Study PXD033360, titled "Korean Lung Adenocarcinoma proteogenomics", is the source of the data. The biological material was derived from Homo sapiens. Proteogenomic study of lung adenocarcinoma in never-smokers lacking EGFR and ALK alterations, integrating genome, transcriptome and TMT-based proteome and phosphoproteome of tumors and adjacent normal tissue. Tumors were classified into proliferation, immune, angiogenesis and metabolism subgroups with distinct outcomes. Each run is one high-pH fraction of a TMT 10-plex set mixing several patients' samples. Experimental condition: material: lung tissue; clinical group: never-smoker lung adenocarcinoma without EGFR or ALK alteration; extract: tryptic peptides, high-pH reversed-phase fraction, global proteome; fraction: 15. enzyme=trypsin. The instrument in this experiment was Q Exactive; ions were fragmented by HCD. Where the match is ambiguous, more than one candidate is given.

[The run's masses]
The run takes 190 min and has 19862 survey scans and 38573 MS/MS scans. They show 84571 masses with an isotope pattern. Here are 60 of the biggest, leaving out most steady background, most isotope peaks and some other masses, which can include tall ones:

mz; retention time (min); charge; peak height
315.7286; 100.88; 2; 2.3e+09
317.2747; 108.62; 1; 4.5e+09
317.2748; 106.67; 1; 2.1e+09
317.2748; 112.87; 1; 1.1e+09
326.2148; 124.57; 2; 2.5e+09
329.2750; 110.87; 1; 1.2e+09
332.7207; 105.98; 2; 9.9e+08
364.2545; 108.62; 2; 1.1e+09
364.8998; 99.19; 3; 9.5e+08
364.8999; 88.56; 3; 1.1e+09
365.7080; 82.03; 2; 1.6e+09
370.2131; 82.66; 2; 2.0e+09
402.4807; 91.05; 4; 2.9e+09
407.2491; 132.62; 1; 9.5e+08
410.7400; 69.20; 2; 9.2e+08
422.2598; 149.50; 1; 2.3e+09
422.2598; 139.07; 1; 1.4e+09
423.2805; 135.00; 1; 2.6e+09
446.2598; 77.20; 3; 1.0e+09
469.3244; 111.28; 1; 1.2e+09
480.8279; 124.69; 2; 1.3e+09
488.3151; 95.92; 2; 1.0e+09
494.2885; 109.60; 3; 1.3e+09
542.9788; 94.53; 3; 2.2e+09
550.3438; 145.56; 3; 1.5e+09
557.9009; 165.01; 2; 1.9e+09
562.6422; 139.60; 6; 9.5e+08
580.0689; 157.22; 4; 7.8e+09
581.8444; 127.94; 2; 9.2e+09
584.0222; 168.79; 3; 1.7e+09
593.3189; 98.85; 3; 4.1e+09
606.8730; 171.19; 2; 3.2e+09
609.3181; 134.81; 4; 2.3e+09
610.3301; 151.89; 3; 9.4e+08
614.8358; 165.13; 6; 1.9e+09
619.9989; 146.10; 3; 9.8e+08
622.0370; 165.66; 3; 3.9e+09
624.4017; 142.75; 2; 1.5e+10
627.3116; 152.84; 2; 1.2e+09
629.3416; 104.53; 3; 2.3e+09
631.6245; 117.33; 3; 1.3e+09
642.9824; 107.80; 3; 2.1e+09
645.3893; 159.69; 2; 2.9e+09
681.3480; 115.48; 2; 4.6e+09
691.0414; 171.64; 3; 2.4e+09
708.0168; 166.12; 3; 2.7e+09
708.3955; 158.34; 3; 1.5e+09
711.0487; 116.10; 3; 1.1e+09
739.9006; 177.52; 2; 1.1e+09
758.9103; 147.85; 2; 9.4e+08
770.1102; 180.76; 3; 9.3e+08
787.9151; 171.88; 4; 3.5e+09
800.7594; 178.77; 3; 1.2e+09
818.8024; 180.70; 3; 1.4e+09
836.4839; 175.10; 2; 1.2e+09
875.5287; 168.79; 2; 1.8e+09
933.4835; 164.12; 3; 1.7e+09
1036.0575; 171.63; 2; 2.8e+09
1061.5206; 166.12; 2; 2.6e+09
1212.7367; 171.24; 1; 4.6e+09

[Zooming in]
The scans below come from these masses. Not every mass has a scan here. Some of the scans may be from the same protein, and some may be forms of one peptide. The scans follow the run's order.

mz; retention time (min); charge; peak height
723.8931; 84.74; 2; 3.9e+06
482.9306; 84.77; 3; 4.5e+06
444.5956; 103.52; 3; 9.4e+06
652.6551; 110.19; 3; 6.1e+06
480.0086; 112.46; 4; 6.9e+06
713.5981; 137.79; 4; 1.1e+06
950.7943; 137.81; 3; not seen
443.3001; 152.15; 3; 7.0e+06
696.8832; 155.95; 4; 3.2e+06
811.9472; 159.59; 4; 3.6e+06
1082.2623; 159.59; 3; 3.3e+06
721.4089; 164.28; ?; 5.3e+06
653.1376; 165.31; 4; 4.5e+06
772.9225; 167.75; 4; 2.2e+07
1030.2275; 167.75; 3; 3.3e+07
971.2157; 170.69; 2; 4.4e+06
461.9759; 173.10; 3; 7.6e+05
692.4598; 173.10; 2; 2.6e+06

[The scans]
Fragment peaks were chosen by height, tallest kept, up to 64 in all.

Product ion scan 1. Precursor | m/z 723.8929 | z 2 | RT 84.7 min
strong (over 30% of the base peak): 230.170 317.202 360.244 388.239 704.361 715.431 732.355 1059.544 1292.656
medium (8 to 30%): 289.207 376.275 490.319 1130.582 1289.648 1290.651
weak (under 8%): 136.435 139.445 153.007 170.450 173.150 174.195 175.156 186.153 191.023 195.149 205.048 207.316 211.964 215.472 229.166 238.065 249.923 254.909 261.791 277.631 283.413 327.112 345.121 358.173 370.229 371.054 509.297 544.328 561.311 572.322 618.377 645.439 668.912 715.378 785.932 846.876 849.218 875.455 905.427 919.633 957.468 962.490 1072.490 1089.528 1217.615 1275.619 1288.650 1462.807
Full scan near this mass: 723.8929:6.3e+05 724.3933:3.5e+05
Possible peptides:
#1 [+229.1629]-SAPSC[+57.0215]PQNK[+229.1629] [firm]
Labelled peaks: intact tag at 230.17, a1 at 289.21, b1 at 317.20, PSC[+57.0215]-H2O internal at 327.11, PSC[+57.0215] internal at 345.12, a2 at 360.24, b2-H2O at 370.23, y1 at 376.28, b2 at 388.24, y2 at 490.32, a4 at 544.33, b4 at 572.32, y3 at 618.38, a5 at 704.36, precursor-NH3++ at 715.38, y4 at 715.43, b5 at 732.36, y5 at 875.46, b7 at 957.47, y6 at 962.49, y7 at 1059.54, y8 at 1130.58

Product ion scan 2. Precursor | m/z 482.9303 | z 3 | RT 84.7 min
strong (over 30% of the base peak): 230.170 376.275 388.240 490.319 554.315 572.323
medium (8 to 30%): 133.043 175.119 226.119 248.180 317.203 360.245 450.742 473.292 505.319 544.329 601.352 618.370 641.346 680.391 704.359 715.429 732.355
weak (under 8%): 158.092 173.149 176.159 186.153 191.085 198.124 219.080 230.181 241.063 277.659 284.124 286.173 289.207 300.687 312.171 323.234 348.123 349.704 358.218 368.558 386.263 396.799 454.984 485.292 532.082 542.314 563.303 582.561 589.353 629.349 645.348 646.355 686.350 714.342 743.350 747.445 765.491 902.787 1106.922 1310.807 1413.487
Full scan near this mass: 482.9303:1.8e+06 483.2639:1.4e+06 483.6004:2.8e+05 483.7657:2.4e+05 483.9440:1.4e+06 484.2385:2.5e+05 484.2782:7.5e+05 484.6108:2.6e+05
The same neutral mass as scan 1, in a different charge state and at about the same time. Recurring here: that scan's b1, b2, b4, b5, y1, y2 and y4.
Possible peptides:
#1 [+229.1629]-SAPSC[+57.0215]PQNK[+229.1629] [firm]
Labelled peaks: immonium C(cam) at 133.04, PQ-CO internal at 198.12, PQ internal at 226.12, intact tag at 230.17, a1 at 289.21, b1 at 317.20, y4-NH3++ at 349.70, y4++ at 358.22, a2 at 360.25, y1 at 376.28, b2 at 388.24, y2-NH3 at 473.29, b3 at 485.29, y2 at 490.32, a4 at 544.33, b4-H2O at 554.32, b4 at 572.32, y3-NH3 at 601.35, a5 at 704.36, b5-H2O at 714.34, y4 at 715.43, b5 at 732.36

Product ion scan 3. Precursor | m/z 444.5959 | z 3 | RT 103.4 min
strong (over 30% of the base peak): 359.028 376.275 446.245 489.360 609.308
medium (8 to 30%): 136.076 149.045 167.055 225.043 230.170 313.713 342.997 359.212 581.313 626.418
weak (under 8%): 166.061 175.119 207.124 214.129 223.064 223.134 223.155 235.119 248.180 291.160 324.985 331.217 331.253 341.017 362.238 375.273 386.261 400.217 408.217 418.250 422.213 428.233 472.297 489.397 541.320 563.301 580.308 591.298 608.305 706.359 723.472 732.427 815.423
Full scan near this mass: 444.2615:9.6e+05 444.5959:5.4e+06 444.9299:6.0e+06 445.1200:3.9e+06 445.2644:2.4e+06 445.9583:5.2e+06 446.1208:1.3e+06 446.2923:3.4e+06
Possible peptides:
#1 [+229.1629]-ESYPHIK[+229.1629] [firm]
Labelled peaks: immonium Y at 136.08, PH-CO internal at 207.12, intact tag at 230.17, PH internal at 235.12, y3++ at 313.71, a1 at 331.22, b1 at 359.21, y4++ at 362.24, y1 at 376.28, a2 at 418.25, b5++ at 422.21, b2-H2O at 428.23, b2 at 446.25, y2 at 489.36, a3 at 581.31, b3-H2O at 591.30, b3 at 609.31, y3 at 626.42, b4 at 706.36, y4 at 723.47

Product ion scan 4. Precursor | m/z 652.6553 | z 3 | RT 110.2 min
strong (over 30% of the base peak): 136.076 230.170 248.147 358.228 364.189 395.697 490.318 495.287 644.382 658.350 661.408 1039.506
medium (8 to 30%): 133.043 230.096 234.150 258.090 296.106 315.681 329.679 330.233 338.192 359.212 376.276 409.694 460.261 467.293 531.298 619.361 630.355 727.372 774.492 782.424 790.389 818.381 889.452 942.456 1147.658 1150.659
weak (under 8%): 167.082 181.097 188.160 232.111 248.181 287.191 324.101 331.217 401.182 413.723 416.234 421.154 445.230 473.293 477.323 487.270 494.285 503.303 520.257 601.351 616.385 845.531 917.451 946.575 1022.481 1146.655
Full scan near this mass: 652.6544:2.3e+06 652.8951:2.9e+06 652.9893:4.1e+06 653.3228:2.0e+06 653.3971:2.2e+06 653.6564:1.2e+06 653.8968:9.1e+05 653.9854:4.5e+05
Possible peptides:
#1 [+229.1629]-GAHYC[+57.0215]VPC[+57.0215]YENK[+229.1629] [firm]
Labelled peaks: immonium C(cam) at 133.04, immonium Y at 136.08, PC[+57.0215]-CO internal at 230.10, intact tag at 230.17, b3++ at 248.15, PC[+57.0215] internal at 258.09, b1 at 287.19, YC[+57.0215]-CO internal at 296.11, YC[+57.0215] internal at 324.10, b4++ at 329.68, a2 at 330.23, b2 at 358.23, y1 at 376.28, b5++ at 409.69, PC[+57.0215]Y internal at 421.15, a3 at 467.29, y2-NH3 at 473.29, y2 at 490.32, b3 at 495.29, y6++ at 520.26, y3-H2O at 601.35, y3 at 619.36, a4 at 630.36, b4 at 658.35, y4 at 782.42, a5 at 790.39, b5 at 818.38, a6 at 889.45, b6 at 917.45, y5 at 942.46, y6-NH3 at 1022.48, y6 at 1039.51
Likely interfering peptide: [+229.1629]-ETALPSTK[+229.1629] [z=2] - b2 at 460.26, y2 at 477.32, b3 at 531.30, b4 at 644.38, y4 at 661.41, y5 at 774.49, y6 at 845.53, y7 at 946.58

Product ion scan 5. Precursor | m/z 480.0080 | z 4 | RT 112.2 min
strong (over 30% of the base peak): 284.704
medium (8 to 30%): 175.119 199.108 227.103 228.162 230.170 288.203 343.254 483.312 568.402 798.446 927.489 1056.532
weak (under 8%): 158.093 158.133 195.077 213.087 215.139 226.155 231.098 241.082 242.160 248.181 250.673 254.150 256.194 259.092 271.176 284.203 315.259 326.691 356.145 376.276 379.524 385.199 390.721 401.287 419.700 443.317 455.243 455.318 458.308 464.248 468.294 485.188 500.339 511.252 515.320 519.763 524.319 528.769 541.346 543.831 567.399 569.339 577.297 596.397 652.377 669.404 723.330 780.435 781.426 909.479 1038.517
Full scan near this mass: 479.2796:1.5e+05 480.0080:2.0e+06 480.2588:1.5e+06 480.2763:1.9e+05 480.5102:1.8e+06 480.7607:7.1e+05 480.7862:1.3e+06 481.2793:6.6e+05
Possible peptides: none found

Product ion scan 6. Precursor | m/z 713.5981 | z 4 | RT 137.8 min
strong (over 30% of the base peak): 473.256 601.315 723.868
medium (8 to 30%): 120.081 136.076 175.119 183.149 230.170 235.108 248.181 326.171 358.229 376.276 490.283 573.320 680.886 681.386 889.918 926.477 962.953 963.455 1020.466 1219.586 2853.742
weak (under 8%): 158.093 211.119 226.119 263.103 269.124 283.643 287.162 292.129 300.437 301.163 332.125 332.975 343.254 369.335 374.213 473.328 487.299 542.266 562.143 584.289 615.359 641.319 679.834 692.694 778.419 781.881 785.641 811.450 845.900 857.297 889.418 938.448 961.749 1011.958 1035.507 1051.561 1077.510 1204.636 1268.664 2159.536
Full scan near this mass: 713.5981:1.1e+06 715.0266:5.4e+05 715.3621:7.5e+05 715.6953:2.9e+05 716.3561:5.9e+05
Possible peptides:
#1 [+229.1629]-QDQPIDFSEDARPSPC[+57.0215]YQLAQR as its M+1 isotope [firm]
Labelled peaks: immonium F at 120.08, immonium Y at 136.08, y1-NH3 at 158.09, y1 at 175.12, QP internal at 226.12, intact tag at 230.17, FS internal at 235.11, DF internal at 263.10, YQ internal at 292.13, PID internal at 326.17, b1 at 358.23, y3 at 374.21, b2 at 473.26, y4 at 487.30, a3 at 573.32, b3-NH3 at 584.29, b3 at 601.32, y5 at 615.36, y11-NH3++ at 679.83, y12++ at 723.87, y6 at 778.42, b5 at 811.45, y14++ at 845.90, y15++ at 889.42, y15++ M+1 at 889.92, b6 at 926.48, y7 at 938.45, y16++ at 962.95, y16++ M+1 at 963.46, y17-NH3++ at 1011.96, y17++ at 1020.47, y8 at 1035.51, y10 at 1219.59

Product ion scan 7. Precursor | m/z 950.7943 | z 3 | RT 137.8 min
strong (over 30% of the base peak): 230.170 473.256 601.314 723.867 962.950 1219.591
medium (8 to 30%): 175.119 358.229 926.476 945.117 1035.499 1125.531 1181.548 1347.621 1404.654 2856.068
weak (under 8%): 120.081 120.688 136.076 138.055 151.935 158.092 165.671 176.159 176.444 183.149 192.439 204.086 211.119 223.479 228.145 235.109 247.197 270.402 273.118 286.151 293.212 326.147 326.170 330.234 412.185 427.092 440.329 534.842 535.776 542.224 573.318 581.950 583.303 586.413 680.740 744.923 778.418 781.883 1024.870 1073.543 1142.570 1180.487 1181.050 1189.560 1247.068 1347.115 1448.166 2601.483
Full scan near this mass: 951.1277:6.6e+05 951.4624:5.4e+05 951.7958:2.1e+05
Possible peptides:
#1 [+229.1629]-QDQPIDFSEDARPSPC[+57.0215]YQLAQR [good]
Labelled peaks: immonium F at 120.08, immonium Y at 136.08, y1-NH3 at 158.09, y1 at 175.12, AR internal at 228.15, intact tag at 230.17, FS internal at 235.11, y2-NH3 at 286.15, PID internal at 326.17, a1 at 330.23, b1 at 358.23, b2 at 473.26, a3 at 573.32, b3-H2O at 583.30, b3 at 601.31, y12++ at 723.87, y6 at 778.42, b6 at 926.48, precursor-NH3+++ at 945.12, y16++ at 962.95, y8 at 1035.50, b7 at 1073.54, y19++ at 1125.53, b8-H2O at 1142.57, y20-NH3++ at 1181.05, y20-NH3++ M+1 at 1181.55, y20++ at 1189.56, y10 at 1219.59, y21++ at 1247.07, b10 at 1404.65

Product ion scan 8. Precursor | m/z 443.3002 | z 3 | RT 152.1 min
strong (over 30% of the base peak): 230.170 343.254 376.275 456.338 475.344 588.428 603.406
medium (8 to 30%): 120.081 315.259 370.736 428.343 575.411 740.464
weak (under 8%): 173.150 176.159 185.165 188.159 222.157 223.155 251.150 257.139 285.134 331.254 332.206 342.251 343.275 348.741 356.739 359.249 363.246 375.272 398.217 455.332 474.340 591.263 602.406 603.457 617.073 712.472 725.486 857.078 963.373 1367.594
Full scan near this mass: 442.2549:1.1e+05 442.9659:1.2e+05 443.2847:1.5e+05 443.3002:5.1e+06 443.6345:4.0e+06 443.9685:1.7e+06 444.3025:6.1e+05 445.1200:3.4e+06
Possible peptides:
#1 [+229.1629]-LIFHLVK[+229.1629] [fair]
#2 [+229.1629]-LLFHLVK[+229.1629] [speculative]
Mass alone cannot separate the I and L versions.
Labelled peaks for the leading candidate: immonium F at 120.08, HL-CO internal at 223.16, intact tag at 230.17, HL internal at 251.15, FH-CO internal at 257.14, FH internal at 285.13, a1 at 315.26, b1 at 343.25, y1-NH3 at 359.25, y4++ at 363.25, b4++ at 370.74, y1 at 376.28, IFH internal at 398.22, a2 at 428.34, b2 at 456.34, y2 at 475.34, a3 at 575.41, y3 at 588.43, b3 at 603.41, a4 at 712.47, y4 at 725.49, b4 at 740.46

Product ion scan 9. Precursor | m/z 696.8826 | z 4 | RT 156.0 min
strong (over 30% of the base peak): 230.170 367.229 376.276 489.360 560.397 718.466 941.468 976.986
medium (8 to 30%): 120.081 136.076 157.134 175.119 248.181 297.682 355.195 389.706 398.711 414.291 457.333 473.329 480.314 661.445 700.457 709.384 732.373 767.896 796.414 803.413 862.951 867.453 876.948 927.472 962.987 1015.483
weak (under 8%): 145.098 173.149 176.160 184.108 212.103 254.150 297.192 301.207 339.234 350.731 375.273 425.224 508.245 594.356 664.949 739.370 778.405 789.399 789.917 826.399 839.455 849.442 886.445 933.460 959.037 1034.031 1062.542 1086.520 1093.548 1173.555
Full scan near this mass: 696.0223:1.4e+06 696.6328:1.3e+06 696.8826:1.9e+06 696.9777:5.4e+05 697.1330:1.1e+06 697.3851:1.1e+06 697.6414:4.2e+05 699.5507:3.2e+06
Possible peptides:
#1 [+229.1629]-HINDSAPEVRDAAFEALGTALK[+229.1629] as its M+1 isotope [firm]
Labelled peaks: immonium F at 120.08, intact tag at 230.17, b3++ at 297.68, a1 at 339.23, y5-H2O++ at 350.73, b4++ at 355.20, b1 at 367.23, y1 at 376.28, b5-H2O++ at 389.71, b5++ at 398.71, b6-H2O++ at 425.22, b2 at 480.31, y2 at 489.36, y3 at 560.40, b3 at 594.36, y4 at 661.45, y5-H2O at 700.46, b4 at 709.38, y5 at 718.47, b11++ at 732.37, b12++ at 767.90, b5-H2O at 778.41, b5 at 796.41, b13++ at 803.41, a6 at 839.46, b6-H2O at 849.44, b6 at 867.45, b14++ at 876.95, b15++ at 941.47, y16++ at 959.04, b16++ at 976.99, b8 at 1093.55

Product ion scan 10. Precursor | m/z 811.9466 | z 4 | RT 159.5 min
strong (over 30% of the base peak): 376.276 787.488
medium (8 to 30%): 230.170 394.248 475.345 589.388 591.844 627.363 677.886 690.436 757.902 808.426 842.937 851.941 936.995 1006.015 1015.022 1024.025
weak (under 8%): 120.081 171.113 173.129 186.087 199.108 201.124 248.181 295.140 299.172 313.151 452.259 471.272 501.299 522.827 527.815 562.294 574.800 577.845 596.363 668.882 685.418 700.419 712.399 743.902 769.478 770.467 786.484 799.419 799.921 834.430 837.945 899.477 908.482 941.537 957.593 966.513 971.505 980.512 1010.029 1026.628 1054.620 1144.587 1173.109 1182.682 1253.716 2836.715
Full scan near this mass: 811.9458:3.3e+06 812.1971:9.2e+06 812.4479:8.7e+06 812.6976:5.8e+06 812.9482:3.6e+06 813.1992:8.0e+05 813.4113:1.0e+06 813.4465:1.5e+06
Possible peptides:
#1 [+229.1629]-RDIAQQLQATC[+57.0215]TSLGSSIQGLPTNVK[+229.1629] [firm]
Labelled peaks: LG internal at 171.11, SL-CO internal at 173.13, QG internal at 186.09, PT internal at 199.11, SL internal at 201.12, intact tag at 230.17, PTN-H2O internal at 295.14, IQG internal at 299.17, PTN internal at 313.15, y1 at 376.28, y5++ at 394.25, b6++ at 471.27, y2 at 475.35, b2 at 501.30, b7++ at 527.82, y3 at 589.39, b8++ at 591.84, b9++ at 627.36, b10-H2O++ at 668.88, b10++ at 677.89, b4 at 685.42, y4 at 690.44, b11++ at 757.90, y5-H2O at 769.48, y5-NH3 at 770.47, y5 at 787.49, b12-H2O++ at 799.42, b12-H2O++ M+1 at 799.92, b12++ at 808.43, b13-H2O++ at 842.94, b13++ at 851.94, b14-H2O++ at 899.48, b14++ at 908.48, b15++ at 937.00, b6 at 941.54, y7 at 957.59, b16-H2O++ at 971.51, b16++ at 980.51, b17-H2O++ at 1015.02, b17++ at 1024.03, a7 at 1026.63, b7 at 1054.62, b20++ at 1173.11, b8 at 1182.68, b9 at 1253.72

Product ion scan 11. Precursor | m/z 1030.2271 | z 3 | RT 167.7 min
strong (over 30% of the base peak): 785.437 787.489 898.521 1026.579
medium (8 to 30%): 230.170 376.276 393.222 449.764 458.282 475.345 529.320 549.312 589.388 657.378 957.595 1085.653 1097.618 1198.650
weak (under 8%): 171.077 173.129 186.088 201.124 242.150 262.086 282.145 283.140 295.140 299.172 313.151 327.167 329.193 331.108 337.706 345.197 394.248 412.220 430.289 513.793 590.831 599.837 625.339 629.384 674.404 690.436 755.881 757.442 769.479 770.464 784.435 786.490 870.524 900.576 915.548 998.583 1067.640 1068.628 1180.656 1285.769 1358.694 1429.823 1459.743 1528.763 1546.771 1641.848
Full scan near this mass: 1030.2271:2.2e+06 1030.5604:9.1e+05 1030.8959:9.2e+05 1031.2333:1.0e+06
Compared with scan 10, the neutral mass is about 156.10 Da lighter. The peaks in common include that scan's y1, y2, y3, y4, y5, y5++ and y7. Moved by the same mass: that scan's b2 to 345.20 (b1 here), b4 to 529.32 (b3 here), b6 to 785.44 (b5 here), b7 to 898.52 (b6 here), b8 to 1026.58 (b7 here).
Possible peptides:
#1 [+229.1629]-DIAQQLQATC[+57.0215]TSLGSSIQGLPTNVK[+229.1629] [firm]
Labelled peaks: SL-CO internal at 173.13, QG internal at 186.09, SL internal at 201.12, intact tag at 230.17, QL internal at 242.15, TC[+57.0215] internal at 262.09, PTN-H2O internal at 295.14, IQG internal at 299.17, PTN internal at 313.15, b1 at 345.20, y1 at 376.28, y5++ at 394.25, PTNV internal at 412.22, a2 at 430.29, b2 at 458.28, y2 at 475.35, b3 at 529.32, y3 at 589.39, a4 at 629.38, b4 at 657.38, y4 at 690.44, a5 at 757.44, y5-H2O at 769.48, y5-NH3 at 770.46, b5 at 785.44, y5 at 787.49, a6 at 870.52, b6 at 898.52, y6 at 900.58, y7 at 957.60, a7 at 998.58, b7 at 1026.58, y8-H2O at 1067.64, y8-NH3 at 1068.63, y8 at 1085.65, b8 at 1097.62, b9-H2O at 1180.66, y10 at 1285.77, b10 at 1358.69, y12 at 1429.82, b11 at 1459.74, b12-H2O at 1528.76, b12 at 1546.77, b13-H2O at 1641.85

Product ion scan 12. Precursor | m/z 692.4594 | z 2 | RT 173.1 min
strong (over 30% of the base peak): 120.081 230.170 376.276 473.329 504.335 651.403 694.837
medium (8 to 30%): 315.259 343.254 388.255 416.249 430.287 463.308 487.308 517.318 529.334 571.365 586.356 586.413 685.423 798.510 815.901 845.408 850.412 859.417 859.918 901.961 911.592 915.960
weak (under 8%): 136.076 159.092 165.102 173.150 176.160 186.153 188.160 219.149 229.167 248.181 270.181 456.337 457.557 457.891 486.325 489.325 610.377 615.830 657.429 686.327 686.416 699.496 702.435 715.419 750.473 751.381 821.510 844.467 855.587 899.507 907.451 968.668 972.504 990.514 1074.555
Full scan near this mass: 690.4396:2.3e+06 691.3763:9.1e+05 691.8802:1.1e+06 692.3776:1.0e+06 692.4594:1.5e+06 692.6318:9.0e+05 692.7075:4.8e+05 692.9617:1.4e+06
Possible peptides:
#1 [+229.1629]-WLGVLLPK[+229.1629] [firm]
Labelled peaks: immonium W at 159.09, intact tag at 230.17, LGV internal at 270.18, y1 at 376.28, a1 at 388.26, b1 at 416.25, y2 at 473.33, b2 at 529.33, b3 at 586.36, y3 at 586.41, a4 at 657.43, b4 at 685.42, y4 at 699.50, b5 at 798.51, y6 at 855.59, b6 at 911.59, y7 at 968.67

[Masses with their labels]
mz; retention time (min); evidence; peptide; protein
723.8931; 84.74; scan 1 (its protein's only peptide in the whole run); [+229.1629]-SAPSC[+57.0215]PQNK[+229.1629]; EPX (rests on one peptide)
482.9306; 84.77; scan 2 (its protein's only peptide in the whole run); [+229.1629]-SAPSC[+57.0215]PQNK[+229.1629]; EPX (rests on one peptide)
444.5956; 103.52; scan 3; [+229.1629]-ESYPHIK[+229.1629]; PLIN3
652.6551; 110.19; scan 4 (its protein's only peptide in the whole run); [+229.1629]-GAHYC[+57.0215]VPC[+57.0215]YENK[+229.1629]; FHL3 (rests on one peptide)
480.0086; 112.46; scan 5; not assigned; -
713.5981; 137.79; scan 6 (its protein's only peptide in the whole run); [+229.1629]-QDQPIDFSEDARPSPC[+57.0215]YQLAQR as its M+1 isotope; MRPL38 (rests on one peptide)
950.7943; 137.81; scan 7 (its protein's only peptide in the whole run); [+229.1629]-QDQPIDFSEDARPSPC[+57.0215]YQLAQR; MRPL38 (rests on one peptide)
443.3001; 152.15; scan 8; [+229.1629]-LIFHLVK[+229.1629] (I or L uncertain); MYO9B (or a close relative)
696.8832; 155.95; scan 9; [+229.1629]-HINDSAPEVRDAAFEALGTALK[+229.1629] as its M+1 isotope; CKAP5
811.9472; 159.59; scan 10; [+229.1629]-RDIAQQLQATC[+57.0215]TSLGSSIQGLPTNVK[+229.1629]; PLIN3
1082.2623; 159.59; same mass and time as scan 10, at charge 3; [+229.1629]-RDIAQQLQATC[+57.0215]TSLGSSIQGLPTNVK[+229.1629]; PLIN3
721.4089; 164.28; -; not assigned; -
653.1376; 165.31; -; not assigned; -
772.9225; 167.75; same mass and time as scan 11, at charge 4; [+229.1629]-DIAQQLQATC[+57.0215]TSLGSSIQGLPTNVK[+229.1629]; PLIN3
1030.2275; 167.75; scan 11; [+229.1629]-DIAQQLQATC[+57.0215]TSLGSSIQGLPTNVK[+229.1629]; PLIN3
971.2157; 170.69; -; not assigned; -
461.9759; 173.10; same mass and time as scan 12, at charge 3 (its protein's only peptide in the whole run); [+229.1629]-WLGVLLPK[+229.1629]; GLB1 (rests on one peptide)
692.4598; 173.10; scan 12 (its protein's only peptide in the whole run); [+229.1629]-WLGVLLPK[+229.1629]; GLB1 (rests on one peptide)

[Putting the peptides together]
- Scans 3, 10 and 11: 3 peptides of Perilipin-3 (PLIN3, O60664). These scans cover residues 51-57 and 331-356 of its 434 residues.